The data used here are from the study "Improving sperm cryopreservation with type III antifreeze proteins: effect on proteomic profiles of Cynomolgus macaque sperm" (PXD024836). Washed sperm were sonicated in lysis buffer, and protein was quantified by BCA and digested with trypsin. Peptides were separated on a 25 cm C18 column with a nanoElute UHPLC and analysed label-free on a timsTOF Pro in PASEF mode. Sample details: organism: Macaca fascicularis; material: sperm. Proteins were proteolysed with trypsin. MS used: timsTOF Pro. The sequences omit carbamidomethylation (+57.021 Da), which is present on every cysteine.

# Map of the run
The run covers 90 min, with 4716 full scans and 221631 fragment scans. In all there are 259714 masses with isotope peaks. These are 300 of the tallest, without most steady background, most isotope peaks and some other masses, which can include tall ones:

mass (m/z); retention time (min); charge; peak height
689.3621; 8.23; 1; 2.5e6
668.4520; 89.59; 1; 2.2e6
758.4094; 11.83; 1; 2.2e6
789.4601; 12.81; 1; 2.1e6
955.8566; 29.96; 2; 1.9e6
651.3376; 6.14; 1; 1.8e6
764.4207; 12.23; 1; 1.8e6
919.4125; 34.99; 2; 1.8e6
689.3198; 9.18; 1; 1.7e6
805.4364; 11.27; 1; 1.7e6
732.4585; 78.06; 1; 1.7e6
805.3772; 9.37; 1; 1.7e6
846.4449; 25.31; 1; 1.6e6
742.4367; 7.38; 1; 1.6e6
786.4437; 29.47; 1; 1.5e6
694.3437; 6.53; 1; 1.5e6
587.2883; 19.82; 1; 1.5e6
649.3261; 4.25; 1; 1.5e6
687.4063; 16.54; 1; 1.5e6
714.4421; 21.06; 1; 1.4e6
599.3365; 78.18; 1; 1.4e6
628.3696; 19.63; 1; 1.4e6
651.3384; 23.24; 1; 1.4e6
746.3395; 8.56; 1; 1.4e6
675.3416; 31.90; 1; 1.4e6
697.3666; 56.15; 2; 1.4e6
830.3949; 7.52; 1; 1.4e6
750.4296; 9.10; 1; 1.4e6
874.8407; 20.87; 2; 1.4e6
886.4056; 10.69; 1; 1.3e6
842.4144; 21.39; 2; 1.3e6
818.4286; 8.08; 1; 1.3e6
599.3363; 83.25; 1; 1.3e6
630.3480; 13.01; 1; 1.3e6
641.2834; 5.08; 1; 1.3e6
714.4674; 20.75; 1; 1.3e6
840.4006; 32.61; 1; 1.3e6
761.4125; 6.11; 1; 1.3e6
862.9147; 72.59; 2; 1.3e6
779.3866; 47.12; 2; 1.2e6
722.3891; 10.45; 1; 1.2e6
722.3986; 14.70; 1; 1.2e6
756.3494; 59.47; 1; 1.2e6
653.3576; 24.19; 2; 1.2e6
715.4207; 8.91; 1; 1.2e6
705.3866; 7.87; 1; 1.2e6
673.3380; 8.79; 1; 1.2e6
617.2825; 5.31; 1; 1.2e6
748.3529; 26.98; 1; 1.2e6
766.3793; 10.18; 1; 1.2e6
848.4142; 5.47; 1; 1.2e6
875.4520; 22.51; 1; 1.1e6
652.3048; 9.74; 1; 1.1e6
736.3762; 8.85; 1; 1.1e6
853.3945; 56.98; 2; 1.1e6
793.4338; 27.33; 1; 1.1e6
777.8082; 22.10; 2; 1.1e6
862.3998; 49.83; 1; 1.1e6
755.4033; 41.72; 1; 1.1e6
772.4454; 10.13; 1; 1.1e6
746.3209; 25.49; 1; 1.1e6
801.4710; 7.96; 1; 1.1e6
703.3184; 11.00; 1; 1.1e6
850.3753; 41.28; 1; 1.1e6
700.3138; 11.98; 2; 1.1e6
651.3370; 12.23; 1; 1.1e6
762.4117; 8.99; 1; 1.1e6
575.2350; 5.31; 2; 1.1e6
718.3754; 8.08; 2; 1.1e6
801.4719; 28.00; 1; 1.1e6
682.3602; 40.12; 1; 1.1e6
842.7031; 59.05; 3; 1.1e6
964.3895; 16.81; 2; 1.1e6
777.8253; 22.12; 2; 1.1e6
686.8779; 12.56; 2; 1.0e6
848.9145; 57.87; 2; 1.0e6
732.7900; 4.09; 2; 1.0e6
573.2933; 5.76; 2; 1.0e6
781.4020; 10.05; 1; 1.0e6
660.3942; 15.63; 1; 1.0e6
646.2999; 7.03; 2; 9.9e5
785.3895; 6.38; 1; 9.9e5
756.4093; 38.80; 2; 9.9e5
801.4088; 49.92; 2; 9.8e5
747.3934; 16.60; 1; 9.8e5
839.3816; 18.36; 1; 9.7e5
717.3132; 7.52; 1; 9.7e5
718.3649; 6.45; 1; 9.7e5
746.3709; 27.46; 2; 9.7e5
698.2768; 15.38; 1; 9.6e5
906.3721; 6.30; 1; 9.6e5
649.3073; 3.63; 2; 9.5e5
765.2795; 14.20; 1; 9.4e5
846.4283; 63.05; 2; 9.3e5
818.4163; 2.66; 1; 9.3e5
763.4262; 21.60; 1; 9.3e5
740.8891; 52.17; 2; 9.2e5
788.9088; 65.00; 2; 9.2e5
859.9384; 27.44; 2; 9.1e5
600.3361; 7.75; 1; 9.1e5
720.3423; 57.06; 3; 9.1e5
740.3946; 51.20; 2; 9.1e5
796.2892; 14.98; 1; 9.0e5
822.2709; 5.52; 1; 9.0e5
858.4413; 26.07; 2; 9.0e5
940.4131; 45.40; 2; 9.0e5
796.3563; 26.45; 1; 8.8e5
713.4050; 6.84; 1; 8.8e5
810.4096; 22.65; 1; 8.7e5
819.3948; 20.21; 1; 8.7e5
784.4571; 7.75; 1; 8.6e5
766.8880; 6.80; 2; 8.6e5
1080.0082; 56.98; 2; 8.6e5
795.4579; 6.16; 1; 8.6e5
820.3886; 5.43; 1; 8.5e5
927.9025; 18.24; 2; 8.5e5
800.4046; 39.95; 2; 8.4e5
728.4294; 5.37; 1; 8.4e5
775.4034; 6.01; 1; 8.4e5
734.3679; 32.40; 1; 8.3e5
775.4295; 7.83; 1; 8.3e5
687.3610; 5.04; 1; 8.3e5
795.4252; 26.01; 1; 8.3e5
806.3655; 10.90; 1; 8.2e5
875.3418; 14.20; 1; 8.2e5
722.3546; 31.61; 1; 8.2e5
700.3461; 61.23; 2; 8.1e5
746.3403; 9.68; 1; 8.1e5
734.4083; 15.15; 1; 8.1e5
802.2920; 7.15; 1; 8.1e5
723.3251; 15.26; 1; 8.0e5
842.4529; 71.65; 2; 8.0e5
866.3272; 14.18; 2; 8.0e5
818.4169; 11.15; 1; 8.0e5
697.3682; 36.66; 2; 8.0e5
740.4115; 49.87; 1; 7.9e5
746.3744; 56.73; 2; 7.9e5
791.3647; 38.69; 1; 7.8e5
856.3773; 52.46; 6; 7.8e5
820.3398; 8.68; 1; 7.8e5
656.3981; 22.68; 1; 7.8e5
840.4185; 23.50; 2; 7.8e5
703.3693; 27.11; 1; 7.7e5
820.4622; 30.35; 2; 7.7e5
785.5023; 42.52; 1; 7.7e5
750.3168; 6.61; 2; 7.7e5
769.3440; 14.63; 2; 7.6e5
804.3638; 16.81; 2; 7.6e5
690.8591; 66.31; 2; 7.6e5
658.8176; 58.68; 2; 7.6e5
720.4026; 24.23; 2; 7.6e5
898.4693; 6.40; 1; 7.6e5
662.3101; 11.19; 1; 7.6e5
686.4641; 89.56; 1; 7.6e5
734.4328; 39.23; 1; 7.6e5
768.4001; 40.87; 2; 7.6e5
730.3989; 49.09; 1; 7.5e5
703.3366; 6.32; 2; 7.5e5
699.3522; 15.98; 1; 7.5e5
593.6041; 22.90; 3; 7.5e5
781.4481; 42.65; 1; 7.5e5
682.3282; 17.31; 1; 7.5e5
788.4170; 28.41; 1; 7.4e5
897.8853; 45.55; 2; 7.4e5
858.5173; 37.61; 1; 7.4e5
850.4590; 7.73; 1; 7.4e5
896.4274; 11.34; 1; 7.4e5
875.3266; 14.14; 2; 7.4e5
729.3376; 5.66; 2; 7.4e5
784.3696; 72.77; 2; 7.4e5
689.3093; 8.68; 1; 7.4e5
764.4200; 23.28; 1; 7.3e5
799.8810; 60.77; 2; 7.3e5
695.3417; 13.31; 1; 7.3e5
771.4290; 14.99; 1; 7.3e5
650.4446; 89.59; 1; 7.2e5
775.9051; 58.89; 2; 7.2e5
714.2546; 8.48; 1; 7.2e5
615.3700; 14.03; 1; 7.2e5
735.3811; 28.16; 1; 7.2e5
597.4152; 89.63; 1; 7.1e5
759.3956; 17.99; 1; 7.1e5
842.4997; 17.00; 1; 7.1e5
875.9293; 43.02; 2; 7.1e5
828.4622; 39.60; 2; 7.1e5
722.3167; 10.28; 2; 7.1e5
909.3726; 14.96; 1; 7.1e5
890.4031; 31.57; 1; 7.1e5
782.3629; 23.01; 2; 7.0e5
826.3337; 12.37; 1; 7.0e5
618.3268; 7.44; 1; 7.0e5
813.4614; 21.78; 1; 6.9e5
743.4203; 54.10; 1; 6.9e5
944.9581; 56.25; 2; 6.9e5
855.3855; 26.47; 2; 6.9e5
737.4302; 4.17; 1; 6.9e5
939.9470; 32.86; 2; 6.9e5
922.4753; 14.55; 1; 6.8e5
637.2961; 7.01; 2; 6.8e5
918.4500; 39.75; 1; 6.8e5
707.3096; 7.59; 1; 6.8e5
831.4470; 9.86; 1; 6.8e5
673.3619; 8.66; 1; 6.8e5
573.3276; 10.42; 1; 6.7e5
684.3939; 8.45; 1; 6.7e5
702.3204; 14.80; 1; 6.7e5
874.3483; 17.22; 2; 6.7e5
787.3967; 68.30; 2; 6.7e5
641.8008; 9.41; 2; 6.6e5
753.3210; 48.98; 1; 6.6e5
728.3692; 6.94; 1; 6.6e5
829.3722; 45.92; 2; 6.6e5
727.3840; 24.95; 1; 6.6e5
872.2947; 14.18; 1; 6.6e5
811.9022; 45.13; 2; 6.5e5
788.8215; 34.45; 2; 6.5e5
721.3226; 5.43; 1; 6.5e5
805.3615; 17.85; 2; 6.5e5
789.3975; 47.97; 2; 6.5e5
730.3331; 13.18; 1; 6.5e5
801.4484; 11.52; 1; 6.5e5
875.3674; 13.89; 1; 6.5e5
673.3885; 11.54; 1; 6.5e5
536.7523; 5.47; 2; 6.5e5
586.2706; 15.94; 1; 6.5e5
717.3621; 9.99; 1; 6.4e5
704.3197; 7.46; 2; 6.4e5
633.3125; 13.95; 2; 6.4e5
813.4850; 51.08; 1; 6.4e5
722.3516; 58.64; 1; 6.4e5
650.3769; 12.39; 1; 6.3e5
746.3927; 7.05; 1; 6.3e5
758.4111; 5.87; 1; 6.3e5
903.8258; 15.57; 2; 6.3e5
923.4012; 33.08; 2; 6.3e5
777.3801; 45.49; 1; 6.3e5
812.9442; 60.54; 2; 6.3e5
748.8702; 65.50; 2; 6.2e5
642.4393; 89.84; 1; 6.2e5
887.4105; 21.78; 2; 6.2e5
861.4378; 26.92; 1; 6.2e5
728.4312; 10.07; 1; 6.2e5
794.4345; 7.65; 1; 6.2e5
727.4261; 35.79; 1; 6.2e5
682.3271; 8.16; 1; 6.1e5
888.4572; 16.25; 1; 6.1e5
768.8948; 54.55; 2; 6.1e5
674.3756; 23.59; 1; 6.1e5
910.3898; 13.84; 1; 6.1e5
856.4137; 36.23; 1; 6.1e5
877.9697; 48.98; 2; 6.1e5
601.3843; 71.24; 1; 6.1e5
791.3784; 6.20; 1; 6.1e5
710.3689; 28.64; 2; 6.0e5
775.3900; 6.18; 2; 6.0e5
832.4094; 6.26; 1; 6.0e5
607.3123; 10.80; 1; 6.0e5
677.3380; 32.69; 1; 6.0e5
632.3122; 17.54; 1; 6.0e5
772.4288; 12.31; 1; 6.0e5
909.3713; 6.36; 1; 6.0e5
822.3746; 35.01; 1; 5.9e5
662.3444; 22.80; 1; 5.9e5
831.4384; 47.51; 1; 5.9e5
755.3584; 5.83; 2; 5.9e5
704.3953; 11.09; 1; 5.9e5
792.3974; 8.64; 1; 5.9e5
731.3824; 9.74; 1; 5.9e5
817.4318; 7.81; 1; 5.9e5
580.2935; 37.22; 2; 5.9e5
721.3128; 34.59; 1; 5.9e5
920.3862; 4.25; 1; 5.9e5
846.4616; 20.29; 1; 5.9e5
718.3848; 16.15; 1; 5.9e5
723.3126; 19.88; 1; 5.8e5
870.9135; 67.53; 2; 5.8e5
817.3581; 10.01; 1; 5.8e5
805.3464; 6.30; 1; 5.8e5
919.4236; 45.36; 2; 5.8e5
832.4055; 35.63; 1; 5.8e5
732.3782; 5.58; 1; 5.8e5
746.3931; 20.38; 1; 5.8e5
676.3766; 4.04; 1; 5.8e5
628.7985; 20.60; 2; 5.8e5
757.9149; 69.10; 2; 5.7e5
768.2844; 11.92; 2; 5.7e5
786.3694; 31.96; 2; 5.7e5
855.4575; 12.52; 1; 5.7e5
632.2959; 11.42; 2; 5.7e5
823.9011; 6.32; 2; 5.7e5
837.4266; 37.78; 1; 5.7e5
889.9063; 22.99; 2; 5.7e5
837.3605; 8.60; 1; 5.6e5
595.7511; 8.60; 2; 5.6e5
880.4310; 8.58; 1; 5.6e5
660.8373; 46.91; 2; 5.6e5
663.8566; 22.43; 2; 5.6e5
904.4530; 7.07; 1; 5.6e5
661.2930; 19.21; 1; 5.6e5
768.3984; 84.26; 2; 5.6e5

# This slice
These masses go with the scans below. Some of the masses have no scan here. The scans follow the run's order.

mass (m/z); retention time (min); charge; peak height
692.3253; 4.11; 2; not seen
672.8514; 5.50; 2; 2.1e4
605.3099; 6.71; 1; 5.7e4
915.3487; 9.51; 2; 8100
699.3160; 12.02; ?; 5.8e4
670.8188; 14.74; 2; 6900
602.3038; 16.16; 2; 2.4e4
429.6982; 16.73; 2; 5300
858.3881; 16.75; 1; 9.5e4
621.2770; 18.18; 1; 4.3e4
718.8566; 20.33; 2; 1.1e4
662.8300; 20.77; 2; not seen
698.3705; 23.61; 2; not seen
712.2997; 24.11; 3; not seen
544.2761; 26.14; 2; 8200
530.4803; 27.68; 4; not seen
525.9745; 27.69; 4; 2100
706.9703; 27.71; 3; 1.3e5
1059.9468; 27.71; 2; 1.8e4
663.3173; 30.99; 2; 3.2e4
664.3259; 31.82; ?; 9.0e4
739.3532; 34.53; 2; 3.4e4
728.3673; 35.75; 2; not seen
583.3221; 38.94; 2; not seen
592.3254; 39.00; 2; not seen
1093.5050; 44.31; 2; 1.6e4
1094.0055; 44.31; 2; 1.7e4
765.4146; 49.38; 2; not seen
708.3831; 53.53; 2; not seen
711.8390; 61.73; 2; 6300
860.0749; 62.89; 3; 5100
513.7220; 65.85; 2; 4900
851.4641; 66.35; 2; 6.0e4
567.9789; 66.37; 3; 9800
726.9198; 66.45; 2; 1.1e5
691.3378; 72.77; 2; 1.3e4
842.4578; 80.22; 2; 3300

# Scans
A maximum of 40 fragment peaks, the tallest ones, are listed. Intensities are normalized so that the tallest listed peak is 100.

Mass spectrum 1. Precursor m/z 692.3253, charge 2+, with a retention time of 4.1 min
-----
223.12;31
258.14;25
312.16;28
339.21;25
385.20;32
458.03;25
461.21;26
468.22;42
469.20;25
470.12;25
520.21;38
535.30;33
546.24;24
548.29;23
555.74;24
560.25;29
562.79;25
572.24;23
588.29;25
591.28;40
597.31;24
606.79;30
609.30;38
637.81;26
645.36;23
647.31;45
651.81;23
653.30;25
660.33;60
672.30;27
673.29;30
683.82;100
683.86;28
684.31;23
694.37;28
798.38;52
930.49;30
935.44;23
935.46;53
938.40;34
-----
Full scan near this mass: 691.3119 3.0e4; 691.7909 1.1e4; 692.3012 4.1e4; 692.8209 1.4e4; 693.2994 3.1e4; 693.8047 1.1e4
Peak assignments: 548.29: y5; 935.46: y8; 673.29: b6; 469.20: b8++; 258.14: y2-NH3; 609.30: b6-CH4SO; 546.24: b10-H2O++; 660.33: precursor-CH4SO++; 683.82: precursor-NH3++
Peptide candidates:
  M[Oxidation]TTVHSYTATQK - weak, 45%

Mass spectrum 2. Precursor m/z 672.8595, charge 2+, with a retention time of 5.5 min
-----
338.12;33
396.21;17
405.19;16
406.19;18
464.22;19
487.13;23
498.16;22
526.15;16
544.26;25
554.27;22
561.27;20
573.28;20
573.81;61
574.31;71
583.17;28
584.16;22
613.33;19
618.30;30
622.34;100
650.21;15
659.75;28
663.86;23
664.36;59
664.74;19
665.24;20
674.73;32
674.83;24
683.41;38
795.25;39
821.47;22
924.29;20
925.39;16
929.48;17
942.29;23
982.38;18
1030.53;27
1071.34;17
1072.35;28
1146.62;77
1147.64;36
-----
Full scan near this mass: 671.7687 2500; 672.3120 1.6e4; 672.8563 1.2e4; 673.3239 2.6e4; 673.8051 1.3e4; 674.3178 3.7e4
Peak assignments: 683.41: y7; 1146.62: y11; 573.81: y11++; 622.34: y12++; 929.48: b9; 1030.53: b10; 613.33: y12-H2O++; 663.86: precursor-H2O++; 664.36: precursor-NH3++; 561.27: internal PPQTH; 574.31: y11++ iso1
Peptide candidates:
  TPPQTHPVATPAK - strong, 90%

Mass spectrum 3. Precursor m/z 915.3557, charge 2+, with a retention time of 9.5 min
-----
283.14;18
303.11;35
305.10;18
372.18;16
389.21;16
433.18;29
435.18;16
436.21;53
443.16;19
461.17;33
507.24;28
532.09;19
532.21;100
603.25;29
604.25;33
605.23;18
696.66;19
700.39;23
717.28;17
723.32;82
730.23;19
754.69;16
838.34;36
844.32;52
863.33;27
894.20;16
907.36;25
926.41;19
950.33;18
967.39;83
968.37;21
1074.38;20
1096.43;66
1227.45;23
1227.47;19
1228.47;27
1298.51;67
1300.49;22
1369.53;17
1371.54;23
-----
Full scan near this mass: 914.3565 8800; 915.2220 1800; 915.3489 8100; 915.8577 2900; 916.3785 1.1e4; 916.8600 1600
Peak assignments: 436.21: y4; 507.24: y5; 723.32: y7; 838.34: y8; 967.39: y9; 1096.43: y10; 1227.47: y11; 1298.51: y12; 1369.53: y13; 844.32: y16++; 303.11: b3; 461.17: b5; 532.21: b6; 603.25: b7; 863.33: b9; 605.23: y11-H2O++; 443.16: b5-H2O; 433.18: a5; 1228.47: y11 iso1
Peptide candidates:
  AACSAAAMEEDSEASSSR - very strong, 99%

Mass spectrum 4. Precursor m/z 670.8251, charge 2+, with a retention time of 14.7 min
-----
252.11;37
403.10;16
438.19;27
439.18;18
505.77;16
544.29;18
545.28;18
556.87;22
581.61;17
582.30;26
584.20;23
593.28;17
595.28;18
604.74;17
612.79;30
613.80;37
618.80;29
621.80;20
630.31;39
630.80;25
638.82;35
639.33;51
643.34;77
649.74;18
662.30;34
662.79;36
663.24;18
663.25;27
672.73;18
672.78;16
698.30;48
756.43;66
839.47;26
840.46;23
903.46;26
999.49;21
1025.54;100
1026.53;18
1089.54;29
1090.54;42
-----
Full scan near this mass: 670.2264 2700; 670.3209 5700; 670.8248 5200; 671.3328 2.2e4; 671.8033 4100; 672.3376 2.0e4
Peak assignments: 544.29: y5; 643.34: y6; 756.43: y7; 903.46: y8; 1089.54: y9; 545.28: y9++; 613.80: y10++; 252.11: b2; 438.19: b3; 698.30: b5; 1025.54: y9-CH4SO; 638.82: precursor-CH4SO++; 662.30: precursor-NH3++; 639.33: precursor-CH4SO++ iso1
Peptide candidates:
  NHWM[Oxidation]LVTGNPR - very strong, 99%

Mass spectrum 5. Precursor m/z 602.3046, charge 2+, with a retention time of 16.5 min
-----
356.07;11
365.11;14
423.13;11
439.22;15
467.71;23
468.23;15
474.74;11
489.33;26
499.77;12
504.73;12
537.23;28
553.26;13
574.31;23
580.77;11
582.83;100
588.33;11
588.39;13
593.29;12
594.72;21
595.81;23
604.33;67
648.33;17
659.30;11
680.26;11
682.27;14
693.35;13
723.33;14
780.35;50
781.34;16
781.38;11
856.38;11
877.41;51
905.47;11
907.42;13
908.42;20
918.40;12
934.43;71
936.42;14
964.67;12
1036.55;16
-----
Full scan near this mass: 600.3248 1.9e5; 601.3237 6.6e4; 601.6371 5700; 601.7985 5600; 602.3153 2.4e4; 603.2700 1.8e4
Peak assignments: 537.23: y4; 723.33: y6; 780.35: y7; 877.41: y8; 934.43: y9; 467.71: y9++; 593.29: precursor-H2O++
Peptide candidates:
  VGIGPGSVCTTR - strong, 90%

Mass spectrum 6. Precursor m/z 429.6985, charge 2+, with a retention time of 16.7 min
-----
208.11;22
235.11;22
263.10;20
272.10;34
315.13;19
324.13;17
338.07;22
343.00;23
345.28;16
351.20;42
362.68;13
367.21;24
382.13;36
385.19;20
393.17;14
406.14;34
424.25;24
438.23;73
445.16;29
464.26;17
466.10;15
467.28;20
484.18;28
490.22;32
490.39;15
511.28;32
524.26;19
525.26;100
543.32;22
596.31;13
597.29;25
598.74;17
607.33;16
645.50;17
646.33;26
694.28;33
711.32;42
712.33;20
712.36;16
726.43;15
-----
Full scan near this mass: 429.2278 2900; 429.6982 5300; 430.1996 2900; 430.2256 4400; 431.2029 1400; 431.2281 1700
Peak assignments: 351.20: y3; 438.23: y4; 525.26: y5; 596.31: y6; 711.32: y7; 263.10: b2; 694.28: b7-H2O; 235.11: a2; 393.17: internal ASSF
Peptide candidates:
  FDASSFGK - very strong, 99%

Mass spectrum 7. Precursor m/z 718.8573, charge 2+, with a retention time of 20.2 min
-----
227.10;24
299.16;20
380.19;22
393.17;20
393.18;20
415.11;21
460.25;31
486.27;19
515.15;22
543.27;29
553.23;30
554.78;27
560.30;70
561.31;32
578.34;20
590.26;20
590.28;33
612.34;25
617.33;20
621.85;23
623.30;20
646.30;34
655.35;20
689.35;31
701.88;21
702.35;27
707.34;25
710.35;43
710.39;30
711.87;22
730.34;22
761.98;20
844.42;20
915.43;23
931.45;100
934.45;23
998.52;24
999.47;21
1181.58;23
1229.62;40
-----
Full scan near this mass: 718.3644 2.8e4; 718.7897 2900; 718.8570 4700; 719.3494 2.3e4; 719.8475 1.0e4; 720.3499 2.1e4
Peak assignments: 560.30: y5; 844.42: y7; 931.45: y8; 393.18: b4; 730.34: b7; 934.45: b9; 543.27: y5-NH3; 689.35: y6-H2O; 702.35: a7; 710.35: precursor-NH3++
Peptide candidates:
  [Gln->pyro-Glu]-QPPSISHFGENIK - very strong, 99%

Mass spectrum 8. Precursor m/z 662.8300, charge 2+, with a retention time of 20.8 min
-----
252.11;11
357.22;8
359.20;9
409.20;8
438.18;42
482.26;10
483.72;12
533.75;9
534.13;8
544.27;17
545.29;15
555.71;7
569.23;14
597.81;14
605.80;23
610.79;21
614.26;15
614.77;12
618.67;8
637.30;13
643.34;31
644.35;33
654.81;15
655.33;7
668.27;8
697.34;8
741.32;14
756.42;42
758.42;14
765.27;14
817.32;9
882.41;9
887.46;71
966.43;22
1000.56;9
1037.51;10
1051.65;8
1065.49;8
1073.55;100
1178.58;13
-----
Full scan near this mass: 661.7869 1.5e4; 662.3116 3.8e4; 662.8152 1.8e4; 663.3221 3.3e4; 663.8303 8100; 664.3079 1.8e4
Against scan 4, this peptide measures about 15.99 Da lighter. Shared peaks include that scan's b2, b3, y6 and y7. Shifted by that mass, divided by the ion's charge: scan 4's y8 to 887.46, y9 to 1073.55, y10++ to 605.80.
Peak assignments: 544.27: y5; 643.34: y6; 756.42: y7; 887.46: y8; 1073.55: y9; 605.80: y10++; 252.11: b2; 438.18: b3; 569.23: b4; 882.41: b7
Peptide candidates:
  NHWMLVTGNPR - very strong, 99%

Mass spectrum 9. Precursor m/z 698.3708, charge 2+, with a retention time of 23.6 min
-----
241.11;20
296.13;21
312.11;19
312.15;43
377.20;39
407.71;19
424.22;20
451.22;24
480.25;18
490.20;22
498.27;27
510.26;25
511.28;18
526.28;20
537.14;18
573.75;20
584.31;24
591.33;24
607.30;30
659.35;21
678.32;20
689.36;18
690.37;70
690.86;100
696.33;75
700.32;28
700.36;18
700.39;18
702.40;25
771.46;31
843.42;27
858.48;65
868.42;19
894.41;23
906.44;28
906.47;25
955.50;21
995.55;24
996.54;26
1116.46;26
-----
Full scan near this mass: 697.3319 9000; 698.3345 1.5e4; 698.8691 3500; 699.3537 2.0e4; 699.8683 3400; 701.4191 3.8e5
Peak assignments: 377.20: y3; 771.46: y7; 858.48: y8; 995.55: y9; 498.27: y9++; 696.33: b7; 906.47: b9; 312.15: b3-H2O; 678.32: b7-H2O; 689.36: precursor-H2O++; 996.54: y9 iso1
Peptide candidates:
  DTLAHSAPLLTEK - very strong, 99%

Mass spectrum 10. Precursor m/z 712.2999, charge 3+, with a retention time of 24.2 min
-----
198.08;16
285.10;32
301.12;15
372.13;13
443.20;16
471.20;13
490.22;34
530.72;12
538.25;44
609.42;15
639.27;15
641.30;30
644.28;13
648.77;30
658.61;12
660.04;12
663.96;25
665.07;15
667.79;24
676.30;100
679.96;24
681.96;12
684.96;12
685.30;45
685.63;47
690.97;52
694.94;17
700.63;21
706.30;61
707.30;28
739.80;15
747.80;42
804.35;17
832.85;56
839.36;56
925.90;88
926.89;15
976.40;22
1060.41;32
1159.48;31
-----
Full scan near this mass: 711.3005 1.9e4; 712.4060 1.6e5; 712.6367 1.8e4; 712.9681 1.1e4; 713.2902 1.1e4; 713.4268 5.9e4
Peak assignments: 490.22: y4; 676.30: y5; 839.36: y6; 976.40: y7; 538.25: y8++; 639.27: y10++; 667.79: y11++; 747.80: y12++; 804.35: y13++; 832.85: y14++; 925.90: y16++; 285.10: b2; 372.13: b3; 471.20: b4; 641.30: b6; 1060.41: b10; 1159.48: b11; 648.77: b12++; 690.97: precursor-CH4SO+++; 706.30: precursor-H2O+++
Peptide candidates:
  M[Oxidation]HSVGICGSDVHYWEEGR - very strong, 99%

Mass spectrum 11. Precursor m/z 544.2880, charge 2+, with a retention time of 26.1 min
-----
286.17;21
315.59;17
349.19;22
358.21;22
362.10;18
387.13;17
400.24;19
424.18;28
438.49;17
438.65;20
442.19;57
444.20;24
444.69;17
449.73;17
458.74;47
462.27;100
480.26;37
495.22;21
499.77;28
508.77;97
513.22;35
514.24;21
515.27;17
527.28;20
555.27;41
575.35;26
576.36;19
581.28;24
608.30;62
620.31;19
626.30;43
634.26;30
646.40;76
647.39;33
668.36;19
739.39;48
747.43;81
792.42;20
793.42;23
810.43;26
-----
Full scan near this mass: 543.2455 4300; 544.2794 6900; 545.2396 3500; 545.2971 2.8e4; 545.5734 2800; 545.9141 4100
Peak assignments: 349.19: y3; 462.27: y4; 575.35: y5; 646.40: y6; 747.43: y7; 480.26: y9++; 508.77: y10++; 442.19: b5; 513.22: b6; 626.30: b7; 739.39: b8; 810.43: b9; 499.77: y10-H2O++; 424.18: b5-H2O; 495.22: b6-H2O; 608.30: b7-H2O; 792.42: b9-H2O
Peptide candidates:
  AGT[Dehydrated]ETAILAMK - weak, 55%
  AGTE[Dehydrated]TAILAMK - very weak, 30%
The site of the modification is ambiguous.

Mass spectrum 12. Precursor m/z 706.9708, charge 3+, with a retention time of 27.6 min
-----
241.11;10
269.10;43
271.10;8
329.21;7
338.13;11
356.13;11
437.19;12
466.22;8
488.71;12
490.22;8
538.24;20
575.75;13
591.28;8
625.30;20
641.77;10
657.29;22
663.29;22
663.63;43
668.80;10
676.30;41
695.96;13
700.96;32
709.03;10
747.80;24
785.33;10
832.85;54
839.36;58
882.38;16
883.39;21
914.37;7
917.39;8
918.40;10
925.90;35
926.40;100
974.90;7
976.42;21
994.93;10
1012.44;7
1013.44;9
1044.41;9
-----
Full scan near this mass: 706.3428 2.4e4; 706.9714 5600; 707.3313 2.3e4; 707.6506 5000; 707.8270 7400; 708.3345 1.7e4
Compared with scan 10, the neutral mass is about 15.99 Da lighter. The peaks in common include scan 10's y4, y5, y6, y7, y8++, y12++, y14++ and y16++. Shifted by that mass: scan 10's b2 to 269.10, b3 to 356.13, b6 to 625.30, b10 to 1044.41.
Peak assignments: 490.22: y4; 676.30: y5; 839.36: y6; 976.42: y7; 488.71: y7++; 538.24: y8++; 747.80: y12++; 832.85: y14++; 882.38: y15++; 925.90: y16++; 269.10: b2; 356.13: b3; 625.30: b6; 785.33: b7; 1044.41: b10; 917.39: y16-NH3++; 338.13: b3-H2O; 437.19: b4-H2O; 241.11: a2; 700.96: precursor-H2O+++
Peptide candidates:
  MHSVGICGSDVHYWEEGR - very strong, 99%

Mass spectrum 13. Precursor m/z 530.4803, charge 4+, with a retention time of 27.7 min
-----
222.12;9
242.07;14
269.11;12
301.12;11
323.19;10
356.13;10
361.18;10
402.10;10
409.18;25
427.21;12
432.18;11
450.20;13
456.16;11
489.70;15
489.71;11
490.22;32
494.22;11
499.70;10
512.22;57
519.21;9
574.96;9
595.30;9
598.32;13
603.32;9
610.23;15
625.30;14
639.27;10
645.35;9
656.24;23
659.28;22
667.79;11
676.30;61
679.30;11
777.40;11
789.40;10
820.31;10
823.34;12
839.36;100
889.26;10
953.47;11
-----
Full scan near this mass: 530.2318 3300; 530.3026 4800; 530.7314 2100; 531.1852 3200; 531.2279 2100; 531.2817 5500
The same neutral mass as scan 12, in a different charge state and at about the same time. The peaks in common include scan 12's b2, b3, b6, y4, y5 and y6.
Peak assignments: 361.18: y3; 490.22: y4; 676.30: y5; 839.36: y6; 639.27: y10++; 667.79: y11++; 269.11: b2; 356.13: b3; 512.22: b5; 625.30: b6; 659.28: y5-NH3; 494.22: b5-H2O
Peptide candidates:
  MHSVGICGSDVHYWEEGR - very strong, 99%

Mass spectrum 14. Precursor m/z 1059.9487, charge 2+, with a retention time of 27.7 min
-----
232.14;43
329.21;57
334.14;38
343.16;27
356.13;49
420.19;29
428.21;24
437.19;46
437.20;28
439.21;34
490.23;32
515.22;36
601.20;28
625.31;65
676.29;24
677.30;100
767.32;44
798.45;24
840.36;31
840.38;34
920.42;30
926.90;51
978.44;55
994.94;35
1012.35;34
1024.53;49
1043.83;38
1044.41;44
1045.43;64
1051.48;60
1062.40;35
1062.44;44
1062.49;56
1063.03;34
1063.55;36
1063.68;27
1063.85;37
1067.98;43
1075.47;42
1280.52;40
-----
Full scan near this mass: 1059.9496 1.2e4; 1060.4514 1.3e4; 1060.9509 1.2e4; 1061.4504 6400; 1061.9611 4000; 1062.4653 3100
Same neutral mass as scan 12, at another charge and at about the same time. Shared peaks include that scan's b3, b6, b10, y4 and y5.
Peak assignments: 232.14: y2; 490.23: y4; 676.29: y5; 1075.47: y8; 356.13: b3; 625.31: b6; 1044.41: b10; 1280.52: b12; 343.16: y3-H2O; 437.20: b4-H2O; 767.32: b7-H2O
Peptide candidates:
  MHSVGICGSDVHYWEEGR - strong, 90%

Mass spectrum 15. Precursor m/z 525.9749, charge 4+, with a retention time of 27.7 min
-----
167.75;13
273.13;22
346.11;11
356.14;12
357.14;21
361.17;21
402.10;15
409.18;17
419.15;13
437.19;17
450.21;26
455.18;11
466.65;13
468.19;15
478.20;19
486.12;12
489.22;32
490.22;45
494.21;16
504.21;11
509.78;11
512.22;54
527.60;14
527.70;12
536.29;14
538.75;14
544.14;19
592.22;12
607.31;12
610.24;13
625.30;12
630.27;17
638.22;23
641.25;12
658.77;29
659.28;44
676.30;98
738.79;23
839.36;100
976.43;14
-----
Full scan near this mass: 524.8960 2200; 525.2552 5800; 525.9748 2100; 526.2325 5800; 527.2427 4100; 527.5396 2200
Peak assignments: 361.17: y3; 490.22: y4; 676.30: y5; 839.36: y6; 976.43: y7; 630.27: y10++; 658.77: y11++; 738.79: y12++; 512.22: b5; 625.30: b6; 659.28: y5-NH3; 437.19: b4-H2O; 494.21: b5-H2O; 402.10: internal CGS[Dehydrated]D
Peptide candidates:
  MHSVGICGS[Dehydrated]DVHYWEEGR - weak, 45%
  MHSVGICGSD[Dehydrated]VHYWEEGR - weak, 45%
The site of the modification is ambiguous.

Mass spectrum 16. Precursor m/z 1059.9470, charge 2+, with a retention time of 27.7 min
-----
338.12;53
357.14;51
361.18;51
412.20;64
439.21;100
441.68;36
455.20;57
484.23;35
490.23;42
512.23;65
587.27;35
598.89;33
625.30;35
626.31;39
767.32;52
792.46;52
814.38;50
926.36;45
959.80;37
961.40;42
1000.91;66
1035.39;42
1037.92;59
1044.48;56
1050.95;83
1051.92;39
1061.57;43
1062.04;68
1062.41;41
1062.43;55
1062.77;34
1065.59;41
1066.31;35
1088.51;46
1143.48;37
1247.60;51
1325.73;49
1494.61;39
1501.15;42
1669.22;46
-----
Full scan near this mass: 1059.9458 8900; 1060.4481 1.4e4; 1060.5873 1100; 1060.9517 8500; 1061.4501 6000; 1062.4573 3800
Same neutral mass as scan 13, in a different charge state and at about the same time. The peaks in common include scan 13's b5, b6, y3 and y4.
Peak assignments: 361.18: y3; 490.23: y4; 1494.61: y12; 455.20: b4; 512.23: b5; 625.30: b6; 1143.48: b11; 338.12: b3-H2O; 767.32: b7-H2O; 484.23: a5; 1050.95: precursor-H2O++
Peptide candidates:
  MHSVGICGSDVHYWEEGR - strong, 90%

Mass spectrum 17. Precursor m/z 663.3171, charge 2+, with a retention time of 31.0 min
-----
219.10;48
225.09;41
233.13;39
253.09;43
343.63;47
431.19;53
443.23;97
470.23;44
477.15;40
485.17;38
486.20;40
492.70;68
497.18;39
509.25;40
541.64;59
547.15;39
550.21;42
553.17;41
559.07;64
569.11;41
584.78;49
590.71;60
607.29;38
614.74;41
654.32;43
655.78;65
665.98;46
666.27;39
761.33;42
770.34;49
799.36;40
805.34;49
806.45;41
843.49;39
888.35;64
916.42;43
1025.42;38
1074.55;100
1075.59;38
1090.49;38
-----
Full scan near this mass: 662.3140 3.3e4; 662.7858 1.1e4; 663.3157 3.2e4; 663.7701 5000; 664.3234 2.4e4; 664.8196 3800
Peak assignments: no assignments
Peptide candidates: not identified

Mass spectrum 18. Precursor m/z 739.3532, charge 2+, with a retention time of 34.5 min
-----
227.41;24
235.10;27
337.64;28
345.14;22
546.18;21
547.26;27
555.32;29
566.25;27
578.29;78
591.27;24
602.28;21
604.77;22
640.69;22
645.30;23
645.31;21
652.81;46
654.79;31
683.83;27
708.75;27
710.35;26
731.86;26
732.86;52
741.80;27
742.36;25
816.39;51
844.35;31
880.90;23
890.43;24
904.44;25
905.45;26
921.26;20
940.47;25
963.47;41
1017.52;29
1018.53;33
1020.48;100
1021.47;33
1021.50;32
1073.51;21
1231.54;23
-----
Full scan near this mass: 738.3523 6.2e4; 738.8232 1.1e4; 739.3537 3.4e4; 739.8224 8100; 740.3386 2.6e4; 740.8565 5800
Peak assignments: 578.29: y5; 816.39: y7; 963.47: y8; 1020.48: y9; 566.25: b11++; 1073.51: y10-H2O; 602.28: y11-NH3++; 645.30: y12-H2O++; 345.14: internal SEAG
Peptide candidates:
  GLSEAGFHTACVTK - moderate, 65%

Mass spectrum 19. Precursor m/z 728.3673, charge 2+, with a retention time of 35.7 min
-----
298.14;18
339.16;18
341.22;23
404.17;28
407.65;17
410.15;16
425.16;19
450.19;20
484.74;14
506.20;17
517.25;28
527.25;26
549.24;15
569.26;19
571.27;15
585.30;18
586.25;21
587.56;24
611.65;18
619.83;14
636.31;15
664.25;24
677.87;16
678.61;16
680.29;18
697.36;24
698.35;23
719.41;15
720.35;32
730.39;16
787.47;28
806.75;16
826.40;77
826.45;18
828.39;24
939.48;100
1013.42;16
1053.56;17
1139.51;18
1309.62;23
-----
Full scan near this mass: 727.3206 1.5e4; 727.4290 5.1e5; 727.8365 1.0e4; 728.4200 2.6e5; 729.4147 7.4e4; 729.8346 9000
Peak assignments: 697.36: y6; 826.40: y7; 939.48: y8; 404.17: b4; 517.25: b5; 1139.51: b10; 1309.62: b12
Peptide candidates:
  SSTQILEHQDAVK - very strong, 99%

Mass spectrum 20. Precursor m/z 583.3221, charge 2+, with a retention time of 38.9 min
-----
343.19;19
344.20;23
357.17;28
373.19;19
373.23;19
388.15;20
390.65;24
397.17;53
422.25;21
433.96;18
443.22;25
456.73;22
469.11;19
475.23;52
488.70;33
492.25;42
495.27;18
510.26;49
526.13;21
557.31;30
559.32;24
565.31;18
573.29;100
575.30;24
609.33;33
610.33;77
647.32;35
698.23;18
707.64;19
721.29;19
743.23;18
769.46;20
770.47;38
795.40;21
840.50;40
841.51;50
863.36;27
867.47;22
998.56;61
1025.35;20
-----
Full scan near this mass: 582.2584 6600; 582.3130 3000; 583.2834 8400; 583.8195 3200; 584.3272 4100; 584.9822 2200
Peak assignments: 557.31: y4; 769.46: y6; 840.50: y7; 397.17: b5; 510.26: b6; 609.33: b7; 795.40: b8; 492.25: b6-H2O
Peptide candidates:
  QGGT[Dehydrated]ALVWVPR - weak, 45%

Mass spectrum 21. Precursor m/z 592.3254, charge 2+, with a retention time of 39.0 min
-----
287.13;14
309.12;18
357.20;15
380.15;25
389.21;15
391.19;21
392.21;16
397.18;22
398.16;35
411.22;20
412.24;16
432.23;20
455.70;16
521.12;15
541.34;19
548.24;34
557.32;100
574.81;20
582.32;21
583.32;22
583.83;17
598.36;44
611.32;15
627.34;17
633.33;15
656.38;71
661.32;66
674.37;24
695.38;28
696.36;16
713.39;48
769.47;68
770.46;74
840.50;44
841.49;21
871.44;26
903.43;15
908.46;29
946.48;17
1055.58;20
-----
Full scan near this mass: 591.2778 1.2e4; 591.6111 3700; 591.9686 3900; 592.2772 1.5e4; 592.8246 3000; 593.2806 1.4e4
Peak assignments: 557.32: y4; 656.38: y5; 769.47: y6; 840.50: y7; 1055.58: y10; 627.34: b7; 412.24: y7-NH3++; 397.18: b5-H2O; 398.16: b5-NH3; 583.32: precursor-H2O++; 287.13: internal GGTA
Peptide candidates:
  QGGTALVWVPR - very strong, 99%

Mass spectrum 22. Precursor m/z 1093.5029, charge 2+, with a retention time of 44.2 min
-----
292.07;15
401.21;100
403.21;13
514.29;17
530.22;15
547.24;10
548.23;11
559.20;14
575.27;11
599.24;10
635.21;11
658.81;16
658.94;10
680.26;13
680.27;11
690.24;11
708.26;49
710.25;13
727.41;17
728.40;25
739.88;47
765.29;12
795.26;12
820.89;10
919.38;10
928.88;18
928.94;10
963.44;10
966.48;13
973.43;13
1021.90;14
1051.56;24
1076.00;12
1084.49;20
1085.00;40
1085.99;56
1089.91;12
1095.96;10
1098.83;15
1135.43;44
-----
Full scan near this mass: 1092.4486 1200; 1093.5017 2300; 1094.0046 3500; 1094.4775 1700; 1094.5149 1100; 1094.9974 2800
Peak assignments: 401.21: y3; 514.29: y4; 727.41: y6; 1051.56: y9; 739.88: y13++; 928.94: y16++; 548.23: b5; 708.26: b6; 919.38: b8; 1135.43: b10; 963.44: y17-H2O++; 530.22: b5-H2O; 690.24: b6-H2O; 680.27: a6; 1084.49: precursor-H2O++; 1085.00: precursor-NH3++
Peptide candidates:
  ELSSMCPNDTPQVNVLPER - strong, 90%

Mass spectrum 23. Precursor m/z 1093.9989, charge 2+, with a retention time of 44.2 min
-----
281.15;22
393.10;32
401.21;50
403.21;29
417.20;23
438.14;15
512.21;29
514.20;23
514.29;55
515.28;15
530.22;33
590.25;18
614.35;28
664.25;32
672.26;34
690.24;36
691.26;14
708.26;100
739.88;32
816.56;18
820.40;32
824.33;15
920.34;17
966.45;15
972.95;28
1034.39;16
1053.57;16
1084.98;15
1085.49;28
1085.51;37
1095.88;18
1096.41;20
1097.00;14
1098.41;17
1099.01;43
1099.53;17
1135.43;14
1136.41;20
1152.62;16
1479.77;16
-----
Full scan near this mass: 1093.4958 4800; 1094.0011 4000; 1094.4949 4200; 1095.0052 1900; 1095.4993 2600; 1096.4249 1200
Peak assignments: 401.21: y3; 514.29: y4; 1152.62: y10; 739.88: y13++; 417.20: b4; 708.26: b6; 1034.39: b9; 1135.43: b10; 530.22: b5-H2O; 690.24: b6-H2O; 1084.98: precursor-NH3++; 1085.49: precursor-NH3++ iso1
Peptide candidates:
  ELSSMCPNDTPQVNVLPER with an M+1 precursor - strong, 85%

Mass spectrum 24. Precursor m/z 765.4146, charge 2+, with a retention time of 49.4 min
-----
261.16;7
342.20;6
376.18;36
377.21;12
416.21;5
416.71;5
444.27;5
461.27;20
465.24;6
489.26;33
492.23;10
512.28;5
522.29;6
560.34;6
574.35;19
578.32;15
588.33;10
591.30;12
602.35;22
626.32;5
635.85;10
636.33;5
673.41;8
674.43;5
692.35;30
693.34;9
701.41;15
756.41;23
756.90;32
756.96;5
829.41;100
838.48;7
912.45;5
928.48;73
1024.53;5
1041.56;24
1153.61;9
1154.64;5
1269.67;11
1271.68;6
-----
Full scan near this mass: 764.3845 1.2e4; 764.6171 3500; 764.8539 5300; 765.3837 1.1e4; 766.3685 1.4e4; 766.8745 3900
Peak assignments: 377.21: y3; 492.23: y4; 591.30: y5; 692.35: y6; 829.41: y7; 928.48: y8; 1041.56: y9; 1154.64: y10; 1269.67: y11; 261.16: b2; 376.18: b3; 489.26: b4; 602.35: b5; 838.48: b7; 1153.61: b10; 1024.53: y9-NH3; 512.28: y9-H2O++; 626.32: y11-H2O++; 461.27: a4; 574.35: a5; 756.41: precursor-H2O++; 756.90: precursor-NH3++; 342.20: internal IDI
Peptide candidates:
  FIDILVHTVDTTR - very strong, 99%

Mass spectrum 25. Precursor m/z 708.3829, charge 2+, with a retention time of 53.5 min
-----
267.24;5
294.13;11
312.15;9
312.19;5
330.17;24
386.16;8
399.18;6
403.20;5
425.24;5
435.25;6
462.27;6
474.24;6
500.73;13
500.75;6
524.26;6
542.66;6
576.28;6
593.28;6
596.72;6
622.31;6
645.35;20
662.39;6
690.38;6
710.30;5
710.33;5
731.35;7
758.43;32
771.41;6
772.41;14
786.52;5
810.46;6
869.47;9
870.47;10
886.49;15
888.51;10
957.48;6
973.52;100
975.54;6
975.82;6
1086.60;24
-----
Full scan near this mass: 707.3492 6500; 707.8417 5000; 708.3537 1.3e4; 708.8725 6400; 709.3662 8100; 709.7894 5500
Peak assignments: 645.35: y6; 758.43: y7; 886.49: y8; 973.52: y9; 1086.60: y10; 330.17: b3; 771.41: b7; 869.47: y8-NH3; 312.15: b3-H2O; 425.24: b4-H2O
Peptide candidates:
  ESILSQIGQEALK - strong, 90%

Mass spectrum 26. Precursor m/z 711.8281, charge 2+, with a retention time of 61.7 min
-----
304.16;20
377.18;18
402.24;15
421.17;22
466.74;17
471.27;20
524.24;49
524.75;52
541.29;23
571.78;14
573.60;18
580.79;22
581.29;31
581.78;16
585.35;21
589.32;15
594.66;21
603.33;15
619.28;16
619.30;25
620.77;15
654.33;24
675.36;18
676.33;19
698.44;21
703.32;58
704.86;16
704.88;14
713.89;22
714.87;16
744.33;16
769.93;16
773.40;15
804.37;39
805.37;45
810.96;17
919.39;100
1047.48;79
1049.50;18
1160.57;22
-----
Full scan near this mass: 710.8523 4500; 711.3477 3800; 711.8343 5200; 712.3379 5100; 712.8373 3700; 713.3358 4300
Peak assignments: 304.16: y2; 804.37: y6; 919.39: y7; 1047.48: y8; 524.24: y8++; 1160.57: y9; 580.79: y9++; 619.30: b5; 571.78: y9-H2O++; 703.32: precursor-NH3++; 524.75: y8++ iso1
Peptide candidates:
  DFLKDEIEEER - very strong, 99%

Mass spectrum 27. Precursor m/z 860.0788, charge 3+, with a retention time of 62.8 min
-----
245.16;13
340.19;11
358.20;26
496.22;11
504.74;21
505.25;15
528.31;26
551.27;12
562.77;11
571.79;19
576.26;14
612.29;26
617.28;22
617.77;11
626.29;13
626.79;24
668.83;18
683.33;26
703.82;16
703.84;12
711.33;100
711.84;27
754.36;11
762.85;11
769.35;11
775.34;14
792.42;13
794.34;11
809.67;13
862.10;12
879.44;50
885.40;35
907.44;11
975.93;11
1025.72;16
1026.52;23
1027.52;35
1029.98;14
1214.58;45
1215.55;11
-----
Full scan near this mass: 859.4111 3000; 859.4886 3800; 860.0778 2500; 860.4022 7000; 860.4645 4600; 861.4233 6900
Peak assignments: 358.20: y3; 528.31: y5; 792.42: y7; 879.44: y8; 1026.52: y9; 1214.58: y11; 794.34: b7; 907.44: b8; 504.74: b9++; 626.29: b11++; 711.33: b13++; 340.19: y3-H2O; 505.25: y9-NH3++; 617.28: b11-H2O++; 617.77: b11-NH3++; 885.40: b16-NH3++
Peptide candidates:
  TPGTWNHITDQIGMFSYTGLNPK - strong, 90%

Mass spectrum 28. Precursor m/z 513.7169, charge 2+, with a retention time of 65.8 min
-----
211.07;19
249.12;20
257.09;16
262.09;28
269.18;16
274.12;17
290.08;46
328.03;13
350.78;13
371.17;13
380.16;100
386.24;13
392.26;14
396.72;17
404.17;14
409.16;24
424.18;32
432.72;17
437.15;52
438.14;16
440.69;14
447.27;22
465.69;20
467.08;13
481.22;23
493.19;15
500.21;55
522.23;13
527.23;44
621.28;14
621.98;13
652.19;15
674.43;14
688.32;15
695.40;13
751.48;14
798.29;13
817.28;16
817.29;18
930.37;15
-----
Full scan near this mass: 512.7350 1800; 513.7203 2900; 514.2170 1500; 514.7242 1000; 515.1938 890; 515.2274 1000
Peak assignments: no assignments
Peptide candidates: unidentified

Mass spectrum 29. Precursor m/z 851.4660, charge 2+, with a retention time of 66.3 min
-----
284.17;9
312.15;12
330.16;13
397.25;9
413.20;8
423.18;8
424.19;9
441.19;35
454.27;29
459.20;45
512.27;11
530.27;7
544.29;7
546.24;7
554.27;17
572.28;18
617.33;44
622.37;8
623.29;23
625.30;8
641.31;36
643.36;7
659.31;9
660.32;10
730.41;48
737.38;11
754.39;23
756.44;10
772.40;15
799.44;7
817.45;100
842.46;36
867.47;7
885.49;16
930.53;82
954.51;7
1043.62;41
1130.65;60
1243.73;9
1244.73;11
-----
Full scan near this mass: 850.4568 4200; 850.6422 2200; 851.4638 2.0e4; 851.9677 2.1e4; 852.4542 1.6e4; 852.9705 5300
Peak assignments: 284.17: y2; 397.25: y3; 454.27: y4; 617.33: y5; 817.45: y7; 930.53: y8; 1043.62: y9; 1130.65: y10; 1243.73: y11; 622.37: y11++; 730.41: y13++; 330.16: b3; 459.20: b4; 572.28: b5; 659.31: b6; 772.40: b7; 885.49: b8; 799.44: y7-H2O; 312.15: b3-H2O; 441.19: b4-H2O; 554.27: b5-H2O; 641.31: b6-H2O; 754.39: b7-H2O; 867.47: b8-H2O; 954.51: b9-H2O; 842.46: precursor-H2O++
Peptide candidates:
  ELSELSLLSLYGIHK - very strong, 99%

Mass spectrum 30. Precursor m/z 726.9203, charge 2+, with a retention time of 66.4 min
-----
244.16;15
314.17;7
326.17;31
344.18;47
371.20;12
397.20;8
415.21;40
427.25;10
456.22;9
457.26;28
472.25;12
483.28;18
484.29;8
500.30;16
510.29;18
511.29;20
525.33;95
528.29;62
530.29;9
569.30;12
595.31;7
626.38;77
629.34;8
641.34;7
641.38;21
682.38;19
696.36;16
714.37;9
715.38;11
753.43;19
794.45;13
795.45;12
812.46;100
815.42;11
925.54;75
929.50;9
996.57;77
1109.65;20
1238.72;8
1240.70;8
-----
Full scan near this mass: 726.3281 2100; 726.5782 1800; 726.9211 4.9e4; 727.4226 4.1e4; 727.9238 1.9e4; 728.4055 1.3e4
Peak assignments: 244.16: y2; 525.33: y5; 626.38: y6; 812.46: y7; 925.54: y8; 996.57: y9; 1109.65: y10; 344.18: b3; 457.26: b4; 528.29: b5; 641.38: b6; 794.45: y7-H2O; 326.17: b3-H2O; 510.29: b5-H2O; 500.30: a5; 371.20: internal ALW; 415.21: internal TELA; 456.22: internal WTPA; 472.25: internal ALWT; 484.29: internal LALW
Peptide candidates:
  ITELALWTPALPK - very strong, 99%

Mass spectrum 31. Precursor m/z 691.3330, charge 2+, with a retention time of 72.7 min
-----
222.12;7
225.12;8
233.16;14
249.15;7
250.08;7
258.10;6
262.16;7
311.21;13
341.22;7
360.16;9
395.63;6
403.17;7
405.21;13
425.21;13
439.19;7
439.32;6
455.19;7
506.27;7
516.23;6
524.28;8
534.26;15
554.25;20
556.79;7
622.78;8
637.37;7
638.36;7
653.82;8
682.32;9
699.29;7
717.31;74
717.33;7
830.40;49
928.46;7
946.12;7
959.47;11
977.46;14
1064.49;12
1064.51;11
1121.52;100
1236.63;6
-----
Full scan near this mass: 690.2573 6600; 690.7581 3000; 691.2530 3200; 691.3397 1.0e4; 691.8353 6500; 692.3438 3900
Peak assignments: 425.21: y3; 554.25: y4; 717.31: y5; 830.40: y6; 977.46: y7; 1121.52: y9; 405.21: b4
Peptide candidates:
  FLGSFLYEYSR - very strong, 99%

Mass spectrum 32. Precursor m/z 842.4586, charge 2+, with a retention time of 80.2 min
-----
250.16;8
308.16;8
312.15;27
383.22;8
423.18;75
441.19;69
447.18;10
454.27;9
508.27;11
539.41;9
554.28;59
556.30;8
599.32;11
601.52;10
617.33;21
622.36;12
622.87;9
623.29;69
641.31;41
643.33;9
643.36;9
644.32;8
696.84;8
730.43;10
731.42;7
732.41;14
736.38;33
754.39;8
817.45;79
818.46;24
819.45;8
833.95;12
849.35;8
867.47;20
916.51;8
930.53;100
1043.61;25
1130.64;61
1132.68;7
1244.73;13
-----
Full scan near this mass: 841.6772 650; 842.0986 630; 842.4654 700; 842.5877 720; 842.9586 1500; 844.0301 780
Compared with scan 29, this peptide measures about 18.01 Da lighter. The peaks in common include that scan's y4, y5, y7, y8, y9, y10 and y11++. Moved by the same mass: that scan's b3 to 312.15, b4 to 441.19, b5 to 554.28, b6 to 641.31, b7 to 754.39.
Peak assignments: 454.27: y4; 617.33: y5; 730.43: y6; 817.45: y7; 930.53: y8; 1043.61: y9; 1130.64: y10; 622.36: y11++; 312.15: b3; 441.19: b4; 554.28: b5; 641.31: b6; 754.39: b7; 867.47: b8; 423.18: b4-H2O; 623.29: b6-H2O; 736.38: b7-H2O; 833.95: precursor-NH3++
Peptide candidates:
  [Glu->pyro-Glu]-ELSELSLLSLYGIHK - moderate, 75%

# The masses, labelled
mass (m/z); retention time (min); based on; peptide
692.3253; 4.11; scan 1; M[Oxidation]TTVHSYTATQK (only a guess)
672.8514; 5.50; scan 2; TPPQTHPVATPAK
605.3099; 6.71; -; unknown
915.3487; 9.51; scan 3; AACSAAAMEEDSEASSSR
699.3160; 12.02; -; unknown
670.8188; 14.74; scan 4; NHWM[Oxidation]LVTGNPR
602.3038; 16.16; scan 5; VGIGPGSVCTTR
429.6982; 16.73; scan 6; FDASSFGK
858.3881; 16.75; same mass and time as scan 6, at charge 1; FDASSFGK
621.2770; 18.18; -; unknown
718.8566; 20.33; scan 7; [Gln->pyro-Glu]-QPPSISHFGENIK
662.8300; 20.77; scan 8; NHWMLVTGNPR
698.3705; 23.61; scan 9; DTLAHSAPLLTEK
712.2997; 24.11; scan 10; M[Oxidation]HSVGICGSDVHYWEEGR
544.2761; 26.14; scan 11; AGT[Dehydrated]ETAILAMK (site uncertain)
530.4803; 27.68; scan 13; MHSVGICGSDVHYWEEGR
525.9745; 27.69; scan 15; MHSVGICGS[Dehydrated]DVHYWEEGR (site uncertain)
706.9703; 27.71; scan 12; MHSVGICGSDVHYWEEGR
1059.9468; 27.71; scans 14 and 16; MHSVGICGSDVHYWEEGR
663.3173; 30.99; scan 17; unknown
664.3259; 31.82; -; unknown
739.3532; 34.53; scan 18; GLSEAGFHTACVTK (uncertain)
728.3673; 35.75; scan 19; SSTQILEHQDAVK
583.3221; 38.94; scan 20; QGGT[Dehydrated]ALVWVPR (only a guess)
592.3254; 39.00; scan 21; QGGTALVWVPR
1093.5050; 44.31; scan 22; ELSSMCPNDTPQVNVLPER
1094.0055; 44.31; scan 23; ELSSMCPNDTPQVNVLPER with an M+1 precursor
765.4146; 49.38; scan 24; FIDILVHTVDTTR
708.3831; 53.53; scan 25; ESILSQIGQEALK
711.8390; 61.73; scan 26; DFLKDEIEEER
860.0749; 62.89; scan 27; TPGTWNHITDQIGMFSYTGLNPK
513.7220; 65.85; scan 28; unknown
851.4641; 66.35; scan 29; ELSELSLLSLYGIHK
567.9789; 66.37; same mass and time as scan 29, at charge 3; ELSELSLLSLYGIHK
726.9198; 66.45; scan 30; ITELALWTPALPK
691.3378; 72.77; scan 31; FLGSFLYEYSR
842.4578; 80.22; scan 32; [Glu->pyro-Glu]-ELSELSLLSLYGIHK (uncertain)